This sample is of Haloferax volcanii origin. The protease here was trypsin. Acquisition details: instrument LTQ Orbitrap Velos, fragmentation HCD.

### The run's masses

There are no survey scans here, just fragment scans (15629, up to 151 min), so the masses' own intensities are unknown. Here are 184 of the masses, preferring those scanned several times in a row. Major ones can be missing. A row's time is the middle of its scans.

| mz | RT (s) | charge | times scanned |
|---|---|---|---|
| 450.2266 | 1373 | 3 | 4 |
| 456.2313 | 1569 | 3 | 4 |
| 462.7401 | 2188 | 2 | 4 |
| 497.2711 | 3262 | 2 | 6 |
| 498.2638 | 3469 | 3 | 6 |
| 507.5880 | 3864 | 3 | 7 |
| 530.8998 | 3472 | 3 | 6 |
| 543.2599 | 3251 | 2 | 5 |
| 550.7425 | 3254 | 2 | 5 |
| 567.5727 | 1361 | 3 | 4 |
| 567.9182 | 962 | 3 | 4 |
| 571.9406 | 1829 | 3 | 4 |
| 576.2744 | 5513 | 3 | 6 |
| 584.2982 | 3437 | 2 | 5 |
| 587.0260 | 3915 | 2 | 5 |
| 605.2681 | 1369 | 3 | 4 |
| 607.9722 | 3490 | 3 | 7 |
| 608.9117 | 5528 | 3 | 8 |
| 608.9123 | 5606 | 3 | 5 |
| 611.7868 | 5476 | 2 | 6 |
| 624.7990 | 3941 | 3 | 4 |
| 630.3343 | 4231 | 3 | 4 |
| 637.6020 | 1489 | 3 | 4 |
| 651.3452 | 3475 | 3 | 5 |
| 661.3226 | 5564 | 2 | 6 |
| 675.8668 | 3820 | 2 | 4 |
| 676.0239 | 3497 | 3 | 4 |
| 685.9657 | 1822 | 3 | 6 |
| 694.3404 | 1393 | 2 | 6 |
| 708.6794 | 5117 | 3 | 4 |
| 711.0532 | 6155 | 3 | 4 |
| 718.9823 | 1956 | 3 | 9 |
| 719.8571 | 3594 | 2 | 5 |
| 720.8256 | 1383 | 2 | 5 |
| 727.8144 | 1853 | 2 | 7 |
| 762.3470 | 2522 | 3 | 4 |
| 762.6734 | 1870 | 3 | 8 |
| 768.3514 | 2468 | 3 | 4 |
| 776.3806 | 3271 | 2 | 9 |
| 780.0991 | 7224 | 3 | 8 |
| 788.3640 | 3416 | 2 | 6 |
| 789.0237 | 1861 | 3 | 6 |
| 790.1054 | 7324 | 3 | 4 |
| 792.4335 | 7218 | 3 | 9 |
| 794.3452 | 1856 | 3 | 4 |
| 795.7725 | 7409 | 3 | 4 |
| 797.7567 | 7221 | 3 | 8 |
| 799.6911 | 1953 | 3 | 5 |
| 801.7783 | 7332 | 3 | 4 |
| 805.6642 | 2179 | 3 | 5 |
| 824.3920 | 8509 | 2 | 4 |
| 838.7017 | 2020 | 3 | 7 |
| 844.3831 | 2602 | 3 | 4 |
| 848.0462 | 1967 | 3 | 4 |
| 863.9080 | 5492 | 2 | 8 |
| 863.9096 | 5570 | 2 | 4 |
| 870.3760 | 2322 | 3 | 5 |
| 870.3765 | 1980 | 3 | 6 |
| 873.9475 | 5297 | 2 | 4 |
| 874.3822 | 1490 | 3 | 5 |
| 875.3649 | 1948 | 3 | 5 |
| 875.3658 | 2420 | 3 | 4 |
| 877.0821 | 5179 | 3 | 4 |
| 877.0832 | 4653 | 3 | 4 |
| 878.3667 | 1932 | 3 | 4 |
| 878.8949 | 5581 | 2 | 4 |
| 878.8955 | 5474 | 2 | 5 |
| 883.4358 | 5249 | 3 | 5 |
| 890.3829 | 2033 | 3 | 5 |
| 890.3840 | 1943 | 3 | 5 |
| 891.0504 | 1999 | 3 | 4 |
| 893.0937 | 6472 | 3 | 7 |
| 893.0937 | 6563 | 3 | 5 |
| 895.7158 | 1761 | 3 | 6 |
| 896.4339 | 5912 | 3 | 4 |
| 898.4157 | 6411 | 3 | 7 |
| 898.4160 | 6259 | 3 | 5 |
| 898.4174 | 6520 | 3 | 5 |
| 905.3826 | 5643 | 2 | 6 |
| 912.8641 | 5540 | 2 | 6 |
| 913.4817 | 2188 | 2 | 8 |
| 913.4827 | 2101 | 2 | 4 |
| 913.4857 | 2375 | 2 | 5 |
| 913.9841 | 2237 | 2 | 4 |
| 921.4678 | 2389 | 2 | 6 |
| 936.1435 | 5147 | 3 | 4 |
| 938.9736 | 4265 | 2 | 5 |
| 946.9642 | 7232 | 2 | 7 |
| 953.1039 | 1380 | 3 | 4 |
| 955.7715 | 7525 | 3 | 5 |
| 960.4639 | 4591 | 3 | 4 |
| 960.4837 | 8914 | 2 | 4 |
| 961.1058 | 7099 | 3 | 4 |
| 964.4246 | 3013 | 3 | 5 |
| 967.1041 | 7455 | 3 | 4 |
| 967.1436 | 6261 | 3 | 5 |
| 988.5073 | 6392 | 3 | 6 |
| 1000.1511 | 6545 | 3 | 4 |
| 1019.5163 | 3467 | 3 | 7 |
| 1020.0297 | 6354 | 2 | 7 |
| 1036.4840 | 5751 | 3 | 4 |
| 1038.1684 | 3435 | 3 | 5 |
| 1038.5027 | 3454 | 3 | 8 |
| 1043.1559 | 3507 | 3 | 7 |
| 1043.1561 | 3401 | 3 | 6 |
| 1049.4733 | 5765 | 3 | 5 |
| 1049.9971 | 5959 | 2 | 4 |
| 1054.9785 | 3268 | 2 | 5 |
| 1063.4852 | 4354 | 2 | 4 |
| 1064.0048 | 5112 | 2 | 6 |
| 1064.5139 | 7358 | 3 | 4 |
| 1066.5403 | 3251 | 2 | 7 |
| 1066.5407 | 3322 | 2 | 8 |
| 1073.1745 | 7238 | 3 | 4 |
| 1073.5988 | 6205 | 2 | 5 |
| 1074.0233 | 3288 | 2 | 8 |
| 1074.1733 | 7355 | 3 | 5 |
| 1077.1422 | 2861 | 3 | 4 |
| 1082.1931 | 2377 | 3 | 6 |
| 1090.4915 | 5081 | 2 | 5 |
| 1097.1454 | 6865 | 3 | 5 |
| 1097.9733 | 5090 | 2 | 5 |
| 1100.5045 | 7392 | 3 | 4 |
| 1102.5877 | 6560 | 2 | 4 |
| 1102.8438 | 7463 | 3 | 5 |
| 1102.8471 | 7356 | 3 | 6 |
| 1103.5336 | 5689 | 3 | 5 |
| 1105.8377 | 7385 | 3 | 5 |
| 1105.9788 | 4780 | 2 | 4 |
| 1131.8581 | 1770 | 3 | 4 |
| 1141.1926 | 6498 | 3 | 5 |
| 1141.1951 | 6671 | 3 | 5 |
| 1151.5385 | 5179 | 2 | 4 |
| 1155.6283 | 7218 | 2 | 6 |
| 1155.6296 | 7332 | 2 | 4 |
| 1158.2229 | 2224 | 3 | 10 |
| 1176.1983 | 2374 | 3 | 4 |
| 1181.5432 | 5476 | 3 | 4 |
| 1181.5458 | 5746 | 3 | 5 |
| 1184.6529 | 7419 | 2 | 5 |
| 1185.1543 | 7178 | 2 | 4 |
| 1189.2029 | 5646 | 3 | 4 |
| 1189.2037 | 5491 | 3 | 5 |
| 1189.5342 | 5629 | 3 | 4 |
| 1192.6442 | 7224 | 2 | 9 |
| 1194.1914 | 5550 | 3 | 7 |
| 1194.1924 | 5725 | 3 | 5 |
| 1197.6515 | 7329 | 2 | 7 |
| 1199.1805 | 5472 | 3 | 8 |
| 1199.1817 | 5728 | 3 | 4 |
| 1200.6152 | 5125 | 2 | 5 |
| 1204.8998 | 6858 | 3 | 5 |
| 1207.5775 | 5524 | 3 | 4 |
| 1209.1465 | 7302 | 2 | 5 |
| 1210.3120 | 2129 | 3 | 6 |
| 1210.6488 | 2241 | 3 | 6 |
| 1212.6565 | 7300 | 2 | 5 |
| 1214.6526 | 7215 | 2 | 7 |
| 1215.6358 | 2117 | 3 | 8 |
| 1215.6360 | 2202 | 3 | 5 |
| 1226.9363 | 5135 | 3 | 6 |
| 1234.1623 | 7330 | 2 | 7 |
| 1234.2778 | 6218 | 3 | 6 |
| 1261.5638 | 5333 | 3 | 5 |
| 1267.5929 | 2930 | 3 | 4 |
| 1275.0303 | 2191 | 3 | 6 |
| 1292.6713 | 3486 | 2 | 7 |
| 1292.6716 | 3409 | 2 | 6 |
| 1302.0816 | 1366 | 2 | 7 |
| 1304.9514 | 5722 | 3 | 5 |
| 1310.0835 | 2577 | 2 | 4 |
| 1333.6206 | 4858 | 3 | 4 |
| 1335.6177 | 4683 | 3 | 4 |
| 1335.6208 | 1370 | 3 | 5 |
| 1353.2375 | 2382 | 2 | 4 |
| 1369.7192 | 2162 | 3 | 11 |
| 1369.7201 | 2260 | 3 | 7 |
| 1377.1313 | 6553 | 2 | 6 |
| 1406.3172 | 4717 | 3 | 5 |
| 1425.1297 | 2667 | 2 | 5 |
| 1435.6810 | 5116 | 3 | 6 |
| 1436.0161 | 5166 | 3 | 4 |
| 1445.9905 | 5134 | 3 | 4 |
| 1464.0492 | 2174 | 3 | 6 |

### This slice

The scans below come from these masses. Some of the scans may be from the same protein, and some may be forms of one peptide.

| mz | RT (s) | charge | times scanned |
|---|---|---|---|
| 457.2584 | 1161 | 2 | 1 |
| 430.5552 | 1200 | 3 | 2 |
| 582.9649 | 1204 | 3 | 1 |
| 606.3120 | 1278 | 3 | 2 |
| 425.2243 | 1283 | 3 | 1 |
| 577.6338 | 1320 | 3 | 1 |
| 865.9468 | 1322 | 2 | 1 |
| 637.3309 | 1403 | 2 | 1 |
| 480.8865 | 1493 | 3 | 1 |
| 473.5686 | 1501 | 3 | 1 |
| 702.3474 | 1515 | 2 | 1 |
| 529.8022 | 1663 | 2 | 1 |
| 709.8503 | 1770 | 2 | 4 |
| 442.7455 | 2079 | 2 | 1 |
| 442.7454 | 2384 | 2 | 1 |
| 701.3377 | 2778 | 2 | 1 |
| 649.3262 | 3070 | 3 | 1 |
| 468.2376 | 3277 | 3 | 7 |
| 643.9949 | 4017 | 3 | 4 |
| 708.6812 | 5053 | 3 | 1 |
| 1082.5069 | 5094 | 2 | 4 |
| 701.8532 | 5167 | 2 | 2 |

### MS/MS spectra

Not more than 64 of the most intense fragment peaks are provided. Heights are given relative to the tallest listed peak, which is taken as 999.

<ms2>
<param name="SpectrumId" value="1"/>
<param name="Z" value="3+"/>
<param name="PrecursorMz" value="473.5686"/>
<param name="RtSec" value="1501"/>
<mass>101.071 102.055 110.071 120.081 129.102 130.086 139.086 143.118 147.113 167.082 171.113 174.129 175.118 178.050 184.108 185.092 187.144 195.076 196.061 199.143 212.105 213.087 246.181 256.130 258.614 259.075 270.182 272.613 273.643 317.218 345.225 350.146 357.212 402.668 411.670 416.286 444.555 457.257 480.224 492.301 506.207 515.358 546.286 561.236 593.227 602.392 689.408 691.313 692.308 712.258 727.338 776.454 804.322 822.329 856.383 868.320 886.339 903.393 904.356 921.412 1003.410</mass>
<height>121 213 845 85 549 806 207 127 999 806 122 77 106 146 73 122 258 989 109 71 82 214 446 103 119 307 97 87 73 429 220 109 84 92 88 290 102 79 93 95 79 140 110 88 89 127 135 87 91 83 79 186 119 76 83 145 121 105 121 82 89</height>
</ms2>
Labelled peaks:
ion	m/z
y1	147.113
y2	246.181
y3	317.218
y4	416.286
y5	515.358
y6	602.392
y7	689.408
y8	776.454
y9++	457.257
b8	904.356
b9	1003.410
y1-H2O	129.102
y1-NH3	130.086
b2-CH4SO	213.087
b2-H2O	259.075
b6-H2O	712.258
b8-H2O	886.339
a1	102.055
int VA-CO	143.118
int VA	171.113
int VV	199.143
int VVA	270.182
int SVVA	357.212
immonium Q	101.071
immonium H	110.071
Proposed peptides:
1. EM(+15.99)QTHSSSVVAVK - very high, 99%
Protein: Translation initiation factor eIF-2B (FQA18_04565, A0A6C0UW22)

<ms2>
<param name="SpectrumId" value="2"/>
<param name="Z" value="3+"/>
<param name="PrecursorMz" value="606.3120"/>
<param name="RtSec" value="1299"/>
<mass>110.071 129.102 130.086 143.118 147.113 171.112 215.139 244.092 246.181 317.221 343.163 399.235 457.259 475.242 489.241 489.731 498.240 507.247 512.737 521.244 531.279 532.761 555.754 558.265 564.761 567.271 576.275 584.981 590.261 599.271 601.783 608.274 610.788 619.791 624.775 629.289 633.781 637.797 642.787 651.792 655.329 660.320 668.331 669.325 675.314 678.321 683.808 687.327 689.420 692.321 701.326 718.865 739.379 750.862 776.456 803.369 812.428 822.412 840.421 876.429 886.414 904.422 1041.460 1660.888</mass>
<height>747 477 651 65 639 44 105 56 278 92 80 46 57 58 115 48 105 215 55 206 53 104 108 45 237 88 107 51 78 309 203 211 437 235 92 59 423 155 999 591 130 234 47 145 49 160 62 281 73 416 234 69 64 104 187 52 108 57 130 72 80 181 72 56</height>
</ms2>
Relative to scan 1, this peptide measures about 398.23 Da heavier. Recurring here: that scan's y1, y2, y3, y7, y8 and y9++.
Labelled peaks:
ion	m/z
y1	147.113
y2	246.181
y3	317.221
y7	689.420
y8	776.456
y9++	457.259
b3	399.235
b5	675.314
b6	803.369
b7	904.422
b8++	521.244
b9++	564.761
b10++	608.274
b11++	651.792
b12++	701.326
b13++	750.862
y1-H2O	129.102
y1-NH3	130.086
b6-CH4SO	739.379
b7-CH4SO	840.421
b7-H2O	886.414
b9-H2O++	555.754
b10-H2O++	599.271
b11-H2O++	642.787
b12-H2O++	692.321
a2	215.139
a7	876.429
precursor-CH4SO+++	584.981
int VA-CO	143.118
int VA	171.112
immonium H	110.071
Proposed peptides:
1. EIREM(+15.99)QTHSSSVVAVK - very high, 99%
Protein: Translation initiation factor eIF-2B (FQA18_04565, A0A6C0UW22)

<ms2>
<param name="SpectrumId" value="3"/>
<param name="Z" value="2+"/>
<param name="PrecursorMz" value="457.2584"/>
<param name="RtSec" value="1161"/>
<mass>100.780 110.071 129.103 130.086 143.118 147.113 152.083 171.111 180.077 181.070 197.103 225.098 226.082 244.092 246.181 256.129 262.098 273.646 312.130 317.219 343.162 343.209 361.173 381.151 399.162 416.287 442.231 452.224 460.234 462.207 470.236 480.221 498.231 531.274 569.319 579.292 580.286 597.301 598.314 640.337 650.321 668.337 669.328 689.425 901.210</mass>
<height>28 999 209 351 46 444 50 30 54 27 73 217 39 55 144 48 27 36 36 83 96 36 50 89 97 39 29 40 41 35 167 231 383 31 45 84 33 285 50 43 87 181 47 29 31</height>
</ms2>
Against scan 1, the neutral mass is about 505.18 Da lighter. The peaks in common include that scan's y1, y2, y3 and y4. Shifted by that mass: scan 1's b9 to 498.231 (b5 here).
Labelled peaks:
ion	m/z
y1	147.113
y2	246.181
y3	317.219
y4	416.287
y7	689.425
b2	225.098
b3	312.130
b4	399.162
b5	498.231
b6	597.301
b7	668.337
y1-H2O	129.103
y1-NH3	130.086
b4-H2O	381.151
b5-H2O	480.221
b6-H2O	579.292
b7-H2O	650.321
a2	197.103
a5	470.236
a7	640.337
int VA-CO	143.118
int VA	171.111
int SSSV	361.173
immonium H	110.071
Proposed peptides:
1. HSSSVVAVK - very high, 99%
Protein: Translation initiation factor eIF-2B (FQA18_04565, A0A6C0UW22)

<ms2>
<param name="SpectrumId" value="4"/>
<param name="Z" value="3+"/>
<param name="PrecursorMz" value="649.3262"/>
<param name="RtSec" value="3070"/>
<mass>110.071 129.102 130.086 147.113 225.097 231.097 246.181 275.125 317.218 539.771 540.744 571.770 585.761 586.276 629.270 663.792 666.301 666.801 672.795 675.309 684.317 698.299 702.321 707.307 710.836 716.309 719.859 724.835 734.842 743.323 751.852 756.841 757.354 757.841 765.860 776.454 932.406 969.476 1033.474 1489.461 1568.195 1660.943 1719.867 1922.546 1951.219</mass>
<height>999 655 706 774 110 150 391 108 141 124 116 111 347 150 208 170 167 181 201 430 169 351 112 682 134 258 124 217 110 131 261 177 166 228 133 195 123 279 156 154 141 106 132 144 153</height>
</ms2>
Compared with scan 2, the neutral mass is about 129.04 Da heavier. Recurring here: that scan's y1, y2, y3 and y8. Shifted by that mass, divided by the ion's charge: that scan's b6 to 932.406 (b7 here), b7 to 1033.474 (b8 here), b8++ to 585.761 (b9++ here), b9++ to 629.270 (b10++ here), b10++ to 672.795 (b11++ here).
Labelled peaks:
ion	m/z
y1	147.113
y2	246.181
y3	317.218
y8	776.454
b7	932.406
b8	1033.474
b9++	585.761
b10++	629.270
b11++	672.795
b12++	716.309
b13++	765.860
y1-H2O	129.102
y1-NH3	130.086
b11-H2O++	663.792
b12-H2O++	707.307
b13-H2O++	756.841
a2	231.097
int HS	225.097
immonium H	110.071
Proposed peptides:
1. EEIREM(+15.99)QTHSSSVVAVK - very high, 99%
Protein: Translation initiation factor eIF-2B (FQA18_04565, A0A6C0UW22)

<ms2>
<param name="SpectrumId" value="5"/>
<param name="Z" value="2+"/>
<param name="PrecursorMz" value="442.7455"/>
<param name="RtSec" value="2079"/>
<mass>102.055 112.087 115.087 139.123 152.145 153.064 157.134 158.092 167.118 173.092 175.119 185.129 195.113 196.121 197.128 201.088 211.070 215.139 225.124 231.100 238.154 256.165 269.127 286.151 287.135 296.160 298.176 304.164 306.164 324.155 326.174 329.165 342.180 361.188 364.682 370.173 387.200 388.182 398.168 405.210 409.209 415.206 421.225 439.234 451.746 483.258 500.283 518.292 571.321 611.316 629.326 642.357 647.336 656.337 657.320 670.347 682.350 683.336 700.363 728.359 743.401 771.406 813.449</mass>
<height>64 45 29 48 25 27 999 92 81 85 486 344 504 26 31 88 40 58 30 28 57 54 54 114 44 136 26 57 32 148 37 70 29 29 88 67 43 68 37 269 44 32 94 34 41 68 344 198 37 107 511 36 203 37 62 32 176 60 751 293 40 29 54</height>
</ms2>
Labelled peaks:
ion	m/z
y1	175.119
y2	304.164
y3	405.210
y4	518.292
y5	629.326
y6	700.363
y7	813.449
b2	185.129
b3	256.165
y1-NH3	158.092
y2-H2O	286.151
y2-NH3	287.135
y3-H2O	387.200
y3-NH3	388.182
y4-H2O	500.283
y5-H2O	611.316
y5-H2O++	306.164
y6-H2O	682.350
y6-NH3	683.336
b2-H2O	167.118
b3-H2O	238.154
a2	157.134
int E(-18.01)L-CO	197.128
int LT	215.139
int E(-18.01)L	225.124
int LAE(-18.01)	296.160
int E(-18.01)LT	326.174
immonium E	102.055
immonium R-NH3	112.087
Proposed peptides:
1. ALAE(-18.01)LTER - moderate, 70%
2. ALAELT(-18.01)ER - very low, 15%
The site of the modification is ambiguous.
Protein: Translation initiation factor eIF-2B (FQA18_04565, A0A6C0UW22)

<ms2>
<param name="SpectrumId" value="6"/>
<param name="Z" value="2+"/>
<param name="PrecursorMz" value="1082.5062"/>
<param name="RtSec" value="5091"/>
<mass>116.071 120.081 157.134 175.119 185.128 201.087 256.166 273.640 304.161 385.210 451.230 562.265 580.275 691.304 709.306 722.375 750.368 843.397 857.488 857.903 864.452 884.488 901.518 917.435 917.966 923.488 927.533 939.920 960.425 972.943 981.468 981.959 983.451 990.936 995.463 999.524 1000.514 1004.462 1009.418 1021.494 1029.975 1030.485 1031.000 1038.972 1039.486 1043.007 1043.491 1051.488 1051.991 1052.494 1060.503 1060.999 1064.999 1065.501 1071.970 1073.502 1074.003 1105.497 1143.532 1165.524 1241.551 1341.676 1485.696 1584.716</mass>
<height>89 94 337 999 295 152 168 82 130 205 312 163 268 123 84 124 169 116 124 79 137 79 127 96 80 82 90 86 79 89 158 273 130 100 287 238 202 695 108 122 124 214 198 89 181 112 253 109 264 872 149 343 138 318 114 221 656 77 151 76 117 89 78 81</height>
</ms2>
Labelled peaks:
ion	m/z
y1	175.119
y2	304.161
y3	451.230
y4	580.275
y5	709.306
y9	1143.532
b2	185.128
b3	256.166
b4	385.210
b7	750.368
b9	1021.494
b17++	995.463
y4-H2O	562.265
y5-H2O	691.304
y10-NH3	1241.551
b9-NH3	1004.462
a2	157.134
a7	722.375
precursor-H2O++	1073.502
precursor-NH3++	1074.003
int AE	201.087
immonium F	120.081
Proposed peptides:
1. ALAELTERDYATVEEFER and a sodium ion in place of a proton (+21.982 Da), position not fixed by the fragments - high, 90%
Protein: Translation initiation factor eIF-2B (FQA18_04565, A0A6C0UW22)

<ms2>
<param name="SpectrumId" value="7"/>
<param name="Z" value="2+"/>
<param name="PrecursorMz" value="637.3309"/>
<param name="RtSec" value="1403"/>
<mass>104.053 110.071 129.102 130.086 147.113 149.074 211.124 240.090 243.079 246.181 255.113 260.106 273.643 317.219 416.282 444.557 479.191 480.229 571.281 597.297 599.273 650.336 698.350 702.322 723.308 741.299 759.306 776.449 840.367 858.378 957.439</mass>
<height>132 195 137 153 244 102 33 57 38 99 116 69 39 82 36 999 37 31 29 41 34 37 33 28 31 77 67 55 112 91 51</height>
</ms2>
Relative to scan 3, the neutral mass is about 360.15 Da heavier. The peaks in common include scan 3's y1, y2, y3 and y4. Shifted by that mass: scan 3's b4 to 759.306 (b7 here), b5 to 858.378 (b8 here), b6 to 957.439 (b9 here).
Labelled peaks:
ion	m/z
y1	147.113
y2	246.181
y3	317.219
y4	416.282
y8	776.449
b2	260.106
b7	759.306
b8	858.378
b9	957.439
y1-H2O	129.102
y1-NH3	130.086
b2-NH3	243.079
b7-H2O	741.299
b8-H2O	840.367
immonium M	104.053
immonium H	110.071
Proposed peptides:
1. MQTHSSSVVAVK - very high, 99%
Protein: Translation initiation factor eIF-2B (FQA18_04565, A0A6C0UW22)

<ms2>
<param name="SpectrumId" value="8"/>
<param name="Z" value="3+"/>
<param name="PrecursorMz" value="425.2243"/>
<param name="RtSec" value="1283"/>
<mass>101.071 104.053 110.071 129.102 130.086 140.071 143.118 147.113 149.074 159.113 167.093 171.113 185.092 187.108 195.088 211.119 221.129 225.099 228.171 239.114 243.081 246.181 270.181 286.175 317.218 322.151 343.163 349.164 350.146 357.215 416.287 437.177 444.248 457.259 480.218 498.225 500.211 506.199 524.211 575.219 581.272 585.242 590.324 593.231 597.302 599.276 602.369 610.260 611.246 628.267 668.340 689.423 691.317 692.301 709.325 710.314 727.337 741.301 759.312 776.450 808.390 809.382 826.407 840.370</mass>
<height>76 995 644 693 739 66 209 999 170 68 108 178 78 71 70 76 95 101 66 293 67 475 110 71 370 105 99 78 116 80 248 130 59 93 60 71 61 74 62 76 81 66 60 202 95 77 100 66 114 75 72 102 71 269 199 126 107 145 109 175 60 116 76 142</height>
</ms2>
Same neutral mass as scan 7, at another charge, but 2 min earlier. Recurring here: scan 7's b7, y1, y2, y3, y4 and y8.
Labelled peaks:
ion	m/z
y1	147.113
y2	246.181
y3	317.218
y3++	159.113
y4	416.287
y7	689.423
y8	776.450
y9++	457.259
b5	585.242
b7	759.312
y1-H2O	129.102
y1-NH3	130.086
y2-H2O	228.171
b2-NH3	243.081
b7-H2O	741.301
b8-H2O	840.370
int VA-CO	143.118
int VA	171.113
int SV	187.108
int TH-CO	211.119
int HS	225.099
int TH	239.114
int VVA	270.181
int SVV	286.175
int SVVA	357.215
immonium Q	101.071
immonium M	104.053
immonium H	110.071
Proposed peptides:
1. MQTHSSSVVAVK - very high, 99%
Protein: Translation initiation factor eIF-2B (FQA18_04565, A0A6C0UW22)

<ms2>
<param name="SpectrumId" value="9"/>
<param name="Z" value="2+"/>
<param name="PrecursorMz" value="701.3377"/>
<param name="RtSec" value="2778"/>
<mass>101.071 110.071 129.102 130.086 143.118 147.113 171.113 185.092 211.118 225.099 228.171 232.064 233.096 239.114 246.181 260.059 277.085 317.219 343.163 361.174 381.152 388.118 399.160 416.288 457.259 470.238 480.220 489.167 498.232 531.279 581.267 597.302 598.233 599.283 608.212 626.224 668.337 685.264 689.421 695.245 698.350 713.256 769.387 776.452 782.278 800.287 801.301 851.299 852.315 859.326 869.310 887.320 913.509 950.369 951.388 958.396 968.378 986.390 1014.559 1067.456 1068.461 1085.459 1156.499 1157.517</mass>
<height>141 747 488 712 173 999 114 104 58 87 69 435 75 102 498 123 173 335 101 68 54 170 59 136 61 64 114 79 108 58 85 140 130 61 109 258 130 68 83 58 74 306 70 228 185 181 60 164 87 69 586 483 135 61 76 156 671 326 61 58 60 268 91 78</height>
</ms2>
Against scan 1, the neutral mass is about 17.02 Da lighter. Recurring here: scan 1's y1, y2, y3, y4, y7, y8 and y9++. Moved by the same mass: that scan's b8 to 887.320, b9 to 986.390.
Labelled peaks:
ion	m/z
y1	147.113
y2	246.181
y3	317.219
y4	416.288
y7	689.421
y8	776.452
y9	913.509
y9++	457.259
y10	1014.559
b2	277.085
b3	388.118
b4	489.167
b5	626.224
b6	713.256
b7	800.287
b8	887.320
b9	986.390
b10	1085.459
b11	1156.499
y1-H2O	129.102
y1-NH3	130.086
y2-H2O	228.171
b5-H2O	608.212
b6-H2O	695.245
b7-H2O	782.278
b8-H2O	869.310
b9-H2O	968.378
b10-H2O	1067.456
a5	598.233
a6	685.264
a8	859.326
a9	958.396
int VA-CO	143.118
int VA	171.113
int TH-CO	211.118
int HS	225.099
int TH	239.114
int SSSV	361.174
int HSSS	399.160
immonium H	110.071
b10-H2O 13C	1068.461
Proposed peptides:
1. EM(+15.99)Q(-17.03)THSSSVVAVK - moderate, 75%
Protein: Translation initiation factor eIF-2B (FQA18_04565, A0A6C0UW22), if the peptide is right

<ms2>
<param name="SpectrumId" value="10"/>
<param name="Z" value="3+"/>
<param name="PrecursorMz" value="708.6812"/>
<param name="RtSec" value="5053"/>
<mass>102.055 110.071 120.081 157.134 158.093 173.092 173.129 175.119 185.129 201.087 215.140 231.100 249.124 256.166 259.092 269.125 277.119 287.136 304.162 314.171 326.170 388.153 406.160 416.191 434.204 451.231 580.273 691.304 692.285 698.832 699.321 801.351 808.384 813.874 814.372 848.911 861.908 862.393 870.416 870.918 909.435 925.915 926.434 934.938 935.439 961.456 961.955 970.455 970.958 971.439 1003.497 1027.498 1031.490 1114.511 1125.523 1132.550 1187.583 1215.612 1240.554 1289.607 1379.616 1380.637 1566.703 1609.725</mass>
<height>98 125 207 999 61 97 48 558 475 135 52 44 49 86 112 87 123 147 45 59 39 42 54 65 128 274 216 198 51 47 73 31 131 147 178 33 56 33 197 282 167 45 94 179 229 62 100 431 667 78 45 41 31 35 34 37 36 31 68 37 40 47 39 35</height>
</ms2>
Compared with scan 6, this peptide measures about 39.98 Da lighter. Shared peaks include scan 6's b2, b3, y1, y2, y3 and y4.
Labelled peaks:
ion	m/z
y1	175.119
y2	304.162
y3	451.231
y4	580.273
y6	808.384
y7	909.435
y10	1240.554
y11++	698.832
y13++	813.874
y14++	870.416
y15++	934.938
y16++	970.455
b2	185.129
b3	256.166
b11	1215.612
y1-NH3	158.093
y2-NH3	287.136
y3-NH3	434.204
y5-H2O	691.304
y5-NH3	692.285
y9-H2O	1125.523
y11-NH3	1379.616
y13-NH3	1609.725
y14-NH3++	861.908
y16-H2O++	961.456
a2	157.134
int AT	173.092
int AE	201.087
int LT	215.140
int TE	231.100
int EF-CO	249.124
int EE	259.092
int EF	277.119
int LAE	314.171
int EEF-H2O	388.153
int EEF	406.160
immonium E	102.055
immonium F	120.081
y13++ 13C	814.372
y14++ 13C	870.918
y15++ 13C	935.439
y16-H2O++ 13C	961.955
y16++ 13C	970.958
Proposed peptides:
1. ALAELTERD(-18.01)YATVEEFER - moderate, 75%
Protein: Translation initiation factor eIF-2B (FQA18_04565, A0A6C0UW22), if the peptide is right

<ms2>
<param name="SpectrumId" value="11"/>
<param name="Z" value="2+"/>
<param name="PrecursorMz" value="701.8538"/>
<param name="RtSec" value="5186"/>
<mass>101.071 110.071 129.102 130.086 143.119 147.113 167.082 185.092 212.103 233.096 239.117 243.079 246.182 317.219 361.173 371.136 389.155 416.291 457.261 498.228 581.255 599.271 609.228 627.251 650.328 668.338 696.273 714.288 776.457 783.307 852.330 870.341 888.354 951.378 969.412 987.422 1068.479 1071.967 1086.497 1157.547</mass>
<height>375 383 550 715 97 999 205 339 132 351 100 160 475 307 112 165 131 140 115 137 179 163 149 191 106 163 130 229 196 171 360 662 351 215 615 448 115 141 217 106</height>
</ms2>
Relative to scan 1, the neutral mass is about 15.99 Da lighter. Recurring here: scan 1's y1, y2, y3, y4, y8 and y9++. Shifted by that mass: that scan's b8 to 888.354, b9 to 987.422.
Labelled peaks:
ion	m/z
y1	147.113
y2	246.182
y3	317.219
y4	416.291
y8	776.457
y9++	457.261
b3	389.155
b5	627.251
b6	714.288
b8	888.354
b9	987.422
b10	1086.497
b11	1157.547
y1-H2O	129.102
y1-NH3	130.086
b2-H2O	243.079
b3-H2O	371.136
b6-H2O	696.273
b7-H2O	783.307
b8-H2O	870.341
b9-H2O	969.412
b10-H2O	1068.479
a2	233.096
int SSSV	361.173
immonium Q	101.071
immonium H	110.071
Proposed peptides:
1. EMQTHSSSVVAVK - very high, 99%
Protein: Translation initiation factor eIF-2B (FQA18_04565, A0A6C0UW22)

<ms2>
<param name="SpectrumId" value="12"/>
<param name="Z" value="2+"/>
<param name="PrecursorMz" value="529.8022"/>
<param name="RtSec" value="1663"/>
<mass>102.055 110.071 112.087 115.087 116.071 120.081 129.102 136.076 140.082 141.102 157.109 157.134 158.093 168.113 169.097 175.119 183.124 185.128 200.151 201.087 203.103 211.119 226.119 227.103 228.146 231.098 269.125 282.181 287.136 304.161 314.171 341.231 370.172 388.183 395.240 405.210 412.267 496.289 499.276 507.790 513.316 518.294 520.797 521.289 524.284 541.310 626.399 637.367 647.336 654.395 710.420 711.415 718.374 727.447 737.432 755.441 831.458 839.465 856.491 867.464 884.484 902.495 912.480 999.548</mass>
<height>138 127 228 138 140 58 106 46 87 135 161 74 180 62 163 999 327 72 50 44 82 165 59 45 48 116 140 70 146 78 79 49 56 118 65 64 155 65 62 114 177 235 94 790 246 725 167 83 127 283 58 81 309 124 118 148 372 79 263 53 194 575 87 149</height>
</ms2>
Labelled peaks:
ion	m/z
y1	175.119
y2	304.161
y3	405.210
y4	518.294
y5	647.336
y6	718.374
y7	831.458
y8	902.495
b2	228.146
b3	341.231
b4	412.267
b5	541.310
b6	654.395
b7	755.441
b8	884.484
y1-H2O	157.109
y1-NH3	158.093
y2-NH3	287.136
y3-NH3	388.183
b2-NH3	211.119
b4-NH3	395.240
b5-NH3	524.284
b6-NH3	637.367
b7-H2O	737.432
b8-NH3	867.464
a2	200.151
a5	513.316
a6	626.399
a7	727.447
a8	856.491
precursor-H2O++	520.797
precursor-NH3++	521.289
int AL-CO	157.134
int AL	185.128
int AE	201.087
int TE-CO	203.103
int TE	231.098
int LAE	314.171
immonium E	102.055
immonium R-NH3	112.087
Proposed peptides:
1. RALAELTER - very high, 99%
Protein: Translation initiation factor eIF-2B (FQA18_04565, A0A6C0UW22)

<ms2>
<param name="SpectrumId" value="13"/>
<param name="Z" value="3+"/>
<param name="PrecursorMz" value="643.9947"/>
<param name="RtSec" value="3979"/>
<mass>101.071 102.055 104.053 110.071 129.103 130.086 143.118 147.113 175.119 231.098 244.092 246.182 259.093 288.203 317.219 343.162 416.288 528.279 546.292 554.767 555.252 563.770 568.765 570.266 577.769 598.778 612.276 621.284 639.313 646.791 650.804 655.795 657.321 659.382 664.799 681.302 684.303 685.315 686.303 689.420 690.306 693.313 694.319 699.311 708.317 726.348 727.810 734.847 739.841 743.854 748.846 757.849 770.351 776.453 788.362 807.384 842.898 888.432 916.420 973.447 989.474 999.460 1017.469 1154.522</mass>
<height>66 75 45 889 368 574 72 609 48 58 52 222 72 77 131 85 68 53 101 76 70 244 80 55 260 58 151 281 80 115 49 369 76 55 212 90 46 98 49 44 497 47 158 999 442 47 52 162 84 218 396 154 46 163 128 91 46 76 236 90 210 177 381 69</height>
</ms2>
Relative to scan 4, the neutral mass is about 15.99 Da lighter. The peaks in common include that scan's y1, y2, y3 and y8. Shifted by that mass, divided by the ion's charge: scan 4's b7 to 916.420, b8 to 1017.469, b9++ to 577.769, b10++ to 621.284, b11++ to 664.799.
Labelled peaks:
ion	m/z
y1	147.113
y2	246.182
y3	317.219
y4	416.288
y7	689.420
y8	776.453
b2	259.093
b4	528.279
b5	657.321
b6	788.362
b7	916.420
b8	1017.469
b9	1154.522
b9++	577.769
b10++	621.284
b11++	664.799
b12++	708.317
b13++	757.849
b14++	807.384
b15++	842.898
y1-H2O	129.103
y1-NH3	130.086
b5-H2O	639.313
b6-H2O	770.351
b8-H2O	999.460
b9-H2O++	568.765
b10-H2O++	612.276
b11-H2O++	655.795
b12-H2O++	699.311
b13-H2O++	748.846
a1	102.055
a2	231.098
a7	888.432
a8	989.474
immonium Q	101.071
immonium M	104.053
immonium H	110.071
Proposed peptides:
1. EEIREMQTHSSSVVAVK - very high, 99%
Protein: Translation initiation factor eIF-2B (FQA18_04565, A0A6C0UW22)

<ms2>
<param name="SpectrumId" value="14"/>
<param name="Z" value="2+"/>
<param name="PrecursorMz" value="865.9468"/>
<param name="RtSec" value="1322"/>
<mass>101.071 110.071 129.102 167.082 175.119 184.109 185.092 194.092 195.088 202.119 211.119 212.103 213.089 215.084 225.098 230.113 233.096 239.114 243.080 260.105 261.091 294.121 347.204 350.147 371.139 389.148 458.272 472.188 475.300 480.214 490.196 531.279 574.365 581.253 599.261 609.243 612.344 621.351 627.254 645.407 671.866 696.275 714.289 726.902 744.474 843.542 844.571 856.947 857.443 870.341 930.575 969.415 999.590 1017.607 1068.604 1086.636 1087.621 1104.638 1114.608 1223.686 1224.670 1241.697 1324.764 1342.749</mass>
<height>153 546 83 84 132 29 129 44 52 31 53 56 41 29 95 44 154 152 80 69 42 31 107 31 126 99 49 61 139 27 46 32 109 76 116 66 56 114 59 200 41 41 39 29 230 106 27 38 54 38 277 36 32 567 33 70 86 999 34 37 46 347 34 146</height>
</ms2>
Against scan 11, this peptide measures about 328.19 Da heavier. The peaks in common include scan 11's b3, b5 and b6. Shifted by that mass: that scan's y1 to 475.300 (y4 here), y2 to 574.365 (y5 here), y3 to 645.407 (y6 here), y4 to 744.474 (y7 here), y8 to 1104.638 (y11 here).
Labelled peaks:
ion	m/z
y1	175.119
y3	347.204
y4	475.300
y5	574.365
y6	645.407
y7	744.474
y8	843.542
y9	930.575
y10	1017.607
y11	1104.638
y12	1241.697
y12++	621.351
y13	1342.749
b2	261.091
b3	389.148
b4	490.196
b5	627.254
b6	714.289
y4-NH3	458.272
y10-H2O	999.590
y11-H2O	1086.636
y11-NH3	1087.621
y12-H2O	1223.686
y12-NH3	1224.670
y12-H2O++	612.344
y14-H2O++	726.902
b2-H2O	243.080
b3-H2O	371.139
b4-H2O	472.188
b5-H2O	609.243
b6-H2O	696.275
b8-H2O	870.341
b9-H2O	969.415
a2	233.096
a5	599.261
precursor-H2O++	856.947
int QT-CO	202.119
int TH-CO	211.119
int QT-H2O	212.103
int HS	225.098
int QT	230.113
int TH	239.114
int MQ	260.105
immonium Q	101.071
immonium H	110.071
precursor-H2O++ 13C	857.443
Proposed peptides:
1. EMQTHSSSVVAVKATR - very high, 99%
Protein: Translation initiation factor eIF-2B (FQA18_04565, A0A6C0UW22)

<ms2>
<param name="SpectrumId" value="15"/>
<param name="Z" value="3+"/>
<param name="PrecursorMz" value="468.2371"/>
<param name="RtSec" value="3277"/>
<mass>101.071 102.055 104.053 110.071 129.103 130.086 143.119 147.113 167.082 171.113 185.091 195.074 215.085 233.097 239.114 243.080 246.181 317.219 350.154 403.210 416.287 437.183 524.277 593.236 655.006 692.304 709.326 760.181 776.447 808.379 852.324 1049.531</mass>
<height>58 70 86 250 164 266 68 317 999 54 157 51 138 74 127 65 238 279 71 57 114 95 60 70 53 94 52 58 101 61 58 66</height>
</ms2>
Same neutral mass as scan 11, at another charge, but 32 min earlier. Shared peaks include that scan's y1, y2, y3, y4 and y8.
Labelled peaks:
ion	m/z
y1	147.113
y2	246.181
y3	317.219
y4	416.287
y8	776.447
y1-H2O	129.103
y1-NH3	130.086
b2-H2O	243.080
a1	102.055
a2	233.097
int VA-CO	143.119
int VA	171.113
int TH	239.114
immonium Q	101.071
immonium M	104.053
immonium H	110.071
Proposed peptides:
1. EMQTHSSSVVAVK - high, 90%
Protein: Translation initiation factor eIF-2B (FQA18_04565, A0A6C0UW22)

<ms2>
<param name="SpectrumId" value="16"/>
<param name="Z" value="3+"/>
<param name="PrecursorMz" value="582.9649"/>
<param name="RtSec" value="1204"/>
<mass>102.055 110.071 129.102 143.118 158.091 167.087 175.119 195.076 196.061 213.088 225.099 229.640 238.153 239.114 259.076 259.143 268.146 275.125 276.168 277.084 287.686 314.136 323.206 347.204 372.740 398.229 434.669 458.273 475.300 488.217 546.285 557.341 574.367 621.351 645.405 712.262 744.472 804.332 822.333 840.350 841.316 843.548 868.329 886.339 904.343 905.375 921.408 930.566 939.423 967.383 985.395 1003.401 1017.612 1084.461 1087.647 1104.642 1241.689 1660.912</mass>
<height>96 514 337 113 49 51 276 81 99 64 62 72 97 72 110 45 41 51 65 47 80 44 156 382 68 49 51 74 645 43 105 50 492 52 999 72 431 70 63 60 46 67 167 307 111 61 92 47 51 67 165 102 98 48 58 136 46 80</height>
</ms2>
Compared with scan 14, this peptide measures about 15.99 Da heavier. Shared peaks include that scan's y6, y7, y8, y9, y10, y11, y12 and y12++. Shifted by that mass: scan 14's b2 to 277.084.
Labelled peaks:
ion	m/z
y1	175.119
y2	276.168
y3	347.204
y4	475.300
y4++	238.153
y5	574.367
y5++	287.686
y6	645.405
y6++	323.206
y7	744.472
y7++	372.740
y8	843.548
y9	930.566
y10	1017.612
y11	1104.642
y12	1241.689
y12++	621.351
b2	277.084
b8	904.343
b9	1003.401
y1-NH3	158.091
y2-NH3	259.143
y4-NH3	458.273
y4-NH3++	229.640
y5-NH3	557.341
b2-CH4SO	213.088
b2-H2O	259.076
b6-H2O	712.262
b8-CH4SO	840.350
b8-H2O	886.339
b9-CH4SO	939.423
b9-H2O	985.395
b10-H2O	1084.461
a1	102.055
int HS	225.099
int TH	239.114
immonium H	110.071
Proposed peptides:
1. EM(+15.99)QTHSSSVVAVKATR - very high, 99%
Protein: Translation initiation factor eIF-2B (FQA18_04565, A0A6C0UW22)

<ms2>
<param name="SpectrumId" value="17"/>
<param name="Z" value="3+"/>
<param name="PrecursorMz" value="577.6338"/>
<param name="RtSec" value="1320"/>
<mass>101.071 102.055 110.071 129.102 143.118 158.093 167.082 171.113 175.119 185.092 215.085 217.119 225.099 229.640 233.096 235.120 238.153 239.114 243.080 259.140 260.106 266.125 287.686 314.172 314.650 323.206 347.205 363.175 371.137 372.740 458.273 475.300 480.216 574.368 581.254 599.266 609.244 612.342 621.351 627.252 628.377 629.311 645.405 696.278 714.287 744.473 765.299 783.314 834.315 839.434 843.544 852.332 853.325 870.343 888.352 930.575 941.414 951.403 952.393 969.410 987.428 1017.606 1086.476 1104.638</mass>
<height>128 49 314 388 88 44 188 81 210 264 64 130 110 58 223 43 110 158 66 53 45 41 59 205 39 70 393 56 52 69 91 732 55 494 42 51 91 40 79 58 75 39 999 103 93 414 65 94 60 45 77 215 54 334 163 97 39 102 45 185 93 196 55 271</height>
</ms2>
Same neutral mass as scan 14, at another charge and at about the same time. Recurring here: that scan's y5, y6, y7, y8, y9, y10, y11 and y12++.
Labelled peaks:
ion	m/z
y1	175.119
y3	347.205
y4	475.300
y4++	238.153
y5	574.368
y5++	287.686
y6	645.405
y6++	323.206
y7	744.473
y7++	372.740
y8	843.544
y9	930.575
y10	1017.606
y11	1104.638
y12++	621.351
b5	627.252
b6	714.287
b8	888.352
b9	987.428
y1-NH3	158.093
y2-NH3	259.140
y4-NH3	458.273
y4-NH3++	229.640
y6-NH3	628.377
y12-H2O++	612.342
b2-H2O	243.080
b3-H2O	371.137
b5-H2O	609.244
b6-H2O	696.278
b7-H2O	783.314
b8-H2O	870.343
b9-H2O	969.410
a1	102.055
a2	233.096
a5	599.266
int VA-CO	143.118
int VA	171.113
int HS	225.099
int TH	239.114
int MQ	260.106
immonium Q	101.071
immonium H	110.071
Proposed peptides:
1. EMQTHSSSVVAVKATR - very high, 99%
Protein: Translation initiation factor eIF-2B (FQA18_04565, A0A6C0UW22)

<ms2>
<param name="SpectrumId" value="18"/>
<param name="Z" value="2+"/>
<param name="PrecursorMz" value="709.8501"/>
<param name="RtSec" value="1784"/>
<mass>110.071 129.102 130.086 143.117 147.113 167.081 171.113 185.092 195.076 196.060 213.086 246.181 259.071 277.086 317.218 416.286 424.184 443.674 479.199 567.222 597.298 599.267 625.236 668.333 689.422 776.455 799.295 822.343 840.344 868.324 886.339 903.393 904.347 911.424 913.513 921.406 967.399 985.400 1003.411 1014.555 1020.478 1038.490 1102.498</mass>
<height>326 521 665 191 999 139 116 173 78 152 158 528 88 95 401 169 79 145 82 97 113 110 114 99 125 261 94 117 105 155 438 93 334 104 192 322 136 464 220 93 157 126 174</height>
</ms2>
Same neutral mass as scan 1, in a different charge state, but 5 min later. Recurring here: that scan's b8, b9, y1, y2, y3, y4, y7 and y8.
Labelled peaks:
ion	m/z
y1	147.113
y2	246.181
y3	317.218
y4	416.286
y7	689.422
y8	776.455
y9	913.513
y10	1014.555
b2	277.086
b8	904.347
b9	1003.411
b10	1102.498
y1-H2O	129.102
y1-NH3	130.086
b2-CH4SO	213.086
b2-H2O	259.071
b5-H2O	625.236
b7-H2O	799.295
b8-CH4SO	840.344
b8-H2O	886.339
b8-H2O++	443.674
b9-H2O	985.400
b10-CH4SO	1038.490
int VA-CO	143.117
int VA	171.113
immonium H	110.071
Proposed peptides:
1. EM(+15.99)QTHSSSVVAVK - very high, 99%
Protein: Translation initiation factor eIF-2B (FQA18_04565, A0A6C0UW22)

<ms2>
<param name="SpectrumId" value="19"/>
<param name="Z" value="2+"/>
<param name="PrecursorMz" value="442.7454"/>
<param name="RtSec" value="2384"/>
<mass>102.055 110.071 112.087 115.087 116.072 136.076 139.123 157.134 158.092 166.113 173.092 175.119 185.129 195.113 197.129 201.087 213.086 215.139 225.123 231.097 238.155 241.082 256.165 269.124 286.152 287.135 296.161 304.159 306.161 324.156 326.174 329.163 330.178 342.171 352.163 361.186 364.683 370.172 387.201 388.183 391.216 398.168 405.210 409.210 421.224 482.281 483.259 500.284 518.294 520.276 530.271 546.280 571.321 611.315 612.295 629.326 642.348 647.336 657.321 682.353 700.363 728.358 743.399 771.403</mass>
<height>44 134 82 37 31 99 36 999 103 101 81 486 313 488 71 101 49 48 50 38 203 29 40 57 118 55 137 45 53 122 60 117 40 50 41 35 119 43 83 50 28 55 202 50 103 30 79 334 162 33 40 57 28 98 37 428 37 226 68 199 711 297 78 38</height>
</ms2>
Labelled peaks: no ion series assigned
Proposed peptides: unidentified

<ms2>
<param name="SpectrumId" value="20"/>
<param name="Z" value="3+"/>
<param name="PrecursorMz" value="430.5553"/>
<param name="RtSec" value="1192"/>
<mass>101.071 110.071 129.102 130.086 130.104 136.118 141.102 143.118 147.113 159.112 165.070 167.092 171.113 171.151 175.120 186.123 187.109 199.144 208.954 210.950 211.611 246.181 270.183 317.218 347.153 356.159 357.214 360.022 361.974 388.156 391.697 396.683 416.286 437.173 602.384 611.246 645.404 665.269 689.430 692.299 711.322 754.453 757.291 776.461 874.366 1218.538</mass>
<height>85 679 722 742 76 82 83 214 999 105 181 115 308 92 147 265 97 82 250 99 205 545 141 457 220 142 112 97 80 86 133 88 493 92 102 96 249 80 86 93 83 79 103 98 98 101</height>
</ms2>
Relative to scan 8, this peptide measures about 15.99 Da heavier. Recurring here: scan 8's y1, y2, y3, y3++, y4, y7 and y8.
Labelled peaks:
ion	m/z
y1	147.113
y2	246.181
y3	317.218
y3++	159.112
y4	416.286
y6	602.384
y7	689.430
y8	776.461
b7++	388.156
b8	874.366
y1-H2O	129.102
y1-NH3	130.086
b7-H2O	757.291
int VA-CO	143.118
int VA	171.113
int SV	187.109
int VV	199.144
int VVA	270.183
int SVVA	357.214
immonium Q	101.071
immonium H	110.071
y1-H2O 13C	130.104
Proposed peptides:
1. M(+15.99)QTHSSSVVAVK - high, 95%
Protein: Translation initiation factor eIF-2B (FQA18_04565, A0A6C0UW22)

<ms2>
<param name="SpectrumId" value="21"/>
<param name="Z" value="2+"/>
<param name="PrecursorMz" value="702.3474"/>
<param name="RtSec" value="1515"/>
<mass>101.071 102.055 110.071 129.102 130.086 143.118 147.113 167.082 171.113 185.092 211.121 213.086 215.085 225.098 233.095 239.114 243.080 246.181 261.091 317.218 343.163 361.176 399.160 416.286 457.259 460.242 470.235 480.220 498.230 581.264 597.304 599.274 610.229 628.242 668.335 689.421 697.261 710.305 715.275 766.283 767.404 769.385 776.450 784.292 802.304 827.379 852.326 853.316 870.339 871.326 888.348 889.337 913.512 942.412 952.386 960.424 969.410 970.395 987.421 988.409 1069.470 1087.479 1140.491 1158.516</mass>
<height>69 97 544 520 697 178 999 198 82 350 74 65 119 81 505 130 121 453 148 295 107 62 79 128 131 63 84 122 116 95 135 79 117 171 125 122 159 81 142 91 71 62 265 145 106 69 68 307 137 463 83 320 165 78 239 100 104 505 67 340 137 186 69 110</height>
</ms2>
Compared with scan 11, this peptide measures about 0.99 Da heavier. Recurring here: scan 11's y1, y2, y3, y4, y8 and y9++. Moved by the same mass: scan 11's b5 to 628.242, b6 to 715.275, b8 to 889.337, b9 to 988.409, b10 to 1087.479.
Labelled peaks:
ion	m/z
y1	147.113
y2	246.181
y3	317.218
y4	416.286
y7	689.421
y8	776.450
y9	913.512
y9++	457.259
b2	261.091
b5	628.242
b6	715.275
b7	802.304
b8	889.337
b9	988.409
b10	1087.479
b11	1158.516
y1-H2O	129.102
y1-NH3	130.086
b2-H2O	243.080
b5-H2O	610.229
b6-H2O	697.261
b7-H2O	784.292
b8-H2O	871.326
b9-H2O	970.395
b10-H2O	1069.470
b11-H2O	1140.491
a1	102.055
a2	233.095
int VA-CO	143.118
int VA	171.113
int TH-CO	211.121
int HS	225.098
int TH	239.114
int SSSV	361.176
int HSSS	399.160
immonium H	110.071
Proposed peptides:
1. EMQ(+0.98)THSSSVVAVK - very high, 98%
Protein: Translation initiation factor eIF-2B (FQA18_04565, A0A6C0UW22)

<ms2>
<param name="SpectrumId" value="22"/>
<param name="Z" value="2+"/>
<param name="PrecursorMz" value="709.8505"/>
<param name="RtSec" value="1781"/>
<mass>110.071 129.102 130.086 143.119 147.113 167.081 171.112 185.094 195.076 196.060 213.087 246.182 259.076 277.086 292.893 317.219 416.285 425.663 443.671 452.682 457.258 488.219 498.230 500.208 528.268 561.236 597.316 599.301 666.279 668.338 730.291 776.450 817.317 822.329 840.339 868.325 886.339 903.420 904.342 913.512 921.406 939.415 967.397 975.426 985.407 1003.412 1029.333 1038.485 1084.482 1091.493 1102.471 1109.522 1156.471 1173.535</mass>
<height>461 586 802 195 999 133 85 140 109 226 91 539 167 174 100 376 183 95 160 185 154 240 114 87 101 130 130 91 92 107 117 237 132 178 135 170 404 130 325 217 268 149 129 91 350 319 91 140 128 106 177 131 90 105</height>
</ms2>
The same precursor as scan 18 and at about the same time. The peaks in common include scan 18's b8, b9, y1, y2, y3, y4, y8 and y9.
Labelled peaks:
ion	m/z
y1	147.113
y2	246.182
y3	317.219
y4	416.285
y8	776.450
y9	913.512
y9++	457.258
b2	277.086
b6	730.291
b7	817.317
b8	904.342
b8++	452.682
b9	1003.412
b10	1102.471
b11	1173.535
y1-H2O	129.102
y1-NH3	130.086
b2-CH4SO	213.087
b2-H2O	259.076
b8-H2O	886.339
b8-H2O++	443.671
b9-CH4SO	939.415
b9-H2O	985.407
b10-CH4SO	1038.485
b10-H2O	1084.482
b11-CH4SO	1109.522
a9	975.426
int VA-CO	143.119
int VA	171.112
immonium H	110.071
Proposed peptides:
1. EM(+15.99)QTHSSSVVAVK - very high, 99%
Protein: Translation initiation factor eIF-2B (FQA18_04565, A0A6C0UW22)

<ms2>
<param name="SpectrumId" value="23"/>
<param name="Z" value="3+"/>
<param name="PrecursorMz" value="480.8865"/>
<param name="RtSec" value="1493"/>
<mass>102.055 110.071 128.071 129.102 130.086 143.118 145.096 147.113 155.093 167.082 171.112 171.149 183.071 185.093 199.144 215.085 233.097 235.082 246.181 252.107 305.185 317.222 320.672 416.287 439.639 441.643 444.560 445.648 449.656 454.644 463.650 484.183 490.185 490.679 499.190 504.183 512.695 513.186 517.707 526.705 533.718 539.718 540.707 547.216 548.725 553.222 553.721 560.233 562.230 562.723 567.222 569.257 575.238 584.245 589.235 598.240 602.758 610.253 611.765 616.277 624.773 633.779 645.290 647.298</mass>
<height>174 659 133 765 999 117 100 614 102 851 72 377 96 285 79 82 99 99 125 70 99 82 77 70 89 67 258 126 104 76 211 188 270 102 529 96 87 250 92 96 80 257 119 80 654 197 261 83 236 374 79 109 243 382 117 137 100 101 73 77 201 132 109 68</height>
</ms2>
Labelled peaks:
ion	m/z
y1	147.113
y2	246.181
y3	317.222
y4	416.287
b8++	463.650
b9++	513.186
b10++	562.723
b11++	598.240
y1-H2O	129.102
y1-NH3	130.086
b8-H2O++	454.644
b9-H2O++	504.183
b10-H2O++	553.721
b11-H2O++	589.235
immonium H	110.071
Proposed peptides:
1. EMQTHSSSVVAVK with a calcium ion in place of two protons (+37.947 Da); the site is not settled - very low, 35%
Protein: Translation initiation factor eIF-2B (FQA18_04565, A0A6C0UW22), if the peptide is right

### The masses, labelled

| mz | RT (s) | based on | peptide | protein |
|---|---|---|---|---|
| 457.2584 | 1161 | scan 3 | HSSSVVAVK | Translation initiation factor eIF-2B (A0A6C0UW22) |
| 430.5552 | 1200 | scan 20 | M(+15.99)QTHSSSVVAVK | Translation initiation factor eIF-2B (A0A6C0UW22) |
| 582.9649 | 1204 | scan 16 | EM(+15.99)QTHSSSVVAVKATR | Translation initiation factor eIF-2B (A0A6C0UW22) |
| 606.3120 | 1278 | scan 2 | EIREM(+15.99)QTHSSSVVAVK | Translation initiation factor eIF-2B (A0A6C0UW22) |
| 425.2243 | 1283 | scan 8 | MQTHSSSVVAVK | Translation initiation factor eIF-2B (A0A6C0UW22) |
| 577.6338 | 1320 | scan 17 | EMQTHSSSVVAVKATR | Translation initiation factor eIF-2B (A0A6C0UW22) |
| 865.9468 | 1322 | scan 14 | EMQTHSSSVVAVKATR | Translation initiation factor eIF-2B (A0A6C0UW22) |
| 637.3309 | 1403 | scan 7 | MQTHSSSVVAVK | Translation initiation factor eIF-2B (A0A6C0UW22) |
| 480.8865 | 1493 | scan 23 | EMQTHSSSVVAVK with a calcium ion in place of two protons (+37.947 Da); the site is not settled (only a guess) | Translation initiation factor eIF-2B (A0A6C0UW22), if the peptide is right |
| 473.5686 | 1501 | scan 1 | EM(+15.99)QTHSSSVVAVK | Translation initiation factor eIF-2B (A0A6C0UW22) |
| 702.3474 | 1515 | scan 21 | EMQ(+0.98)THSSSVVAVK | Translation initiation factor eIF-2B (A0A6C0UW22) |
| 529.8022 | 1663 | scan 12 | RALAELTER | Translation initiation factor eIF-2B (A0A6C0UW22) |
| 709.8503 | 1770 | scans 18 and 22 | EM(+15.99)QTHSSSVVAVK | Translation initiation factor eIF-2B (A0A6C0UW22) |
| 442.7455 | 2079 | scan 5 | ALAE(-18.01)LTER (site uncertain) | Translation initiation factor eIF-2B (A0A6C0UW22) |
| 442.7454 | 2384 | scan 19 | unknown | - |
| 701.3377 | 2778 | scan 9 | EM(+15.99)Q(-17.03)THSSSVVAVK (uncertain) | Translation initiation factor eIF-2B (A0A6C0UW22), if the peptide is right |
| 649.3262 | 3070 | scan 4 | EEIREM(+15.99)QTHSSSVVAVK | Translation initiation factor eIF-2B (A0A6C0UW22) |
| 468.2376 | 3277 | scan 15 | EMQTHSSSVVAVK | Translation initiation factor eIF-2B (A0A6C0UW22) |
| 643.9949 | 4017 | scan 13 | EEIREMQTHSSSVVAVK | Translation initiation factor eIF-2B (A0A6C0UW22) |
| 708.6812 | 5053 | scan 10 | ALAELTERD(-18.01)YATVEEFER (uncertain) | Translation initiation factor eIF-2B (A0A6C0UW22), if the peptide is right |
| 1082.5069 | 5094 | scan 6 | ALAELTERDYATVEEFER with a sodium ion in place of a proton (+21.982 Da) (unlocalised) | Translation initiation factor eIF-2B (A0A6C0UW22) |
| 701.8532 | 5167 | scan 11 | EMQTHSSSVVAVK | Translation initiation factor eIF-2B (A0A6C0UW22) |

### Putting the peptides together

- Scans 1, 2, 3, 4, 5, 6, 7, 8, 11, 12, 13, 14, 15, 16, 17, 18, 20, 21 and 22: 9 peptides of Translation initiation factor eIF-2B (FQA18_04565, A0A6C0UW22). These scans cover residues 7-44 of its 282 residues. Scans 9, 10 and 23 may belong here too.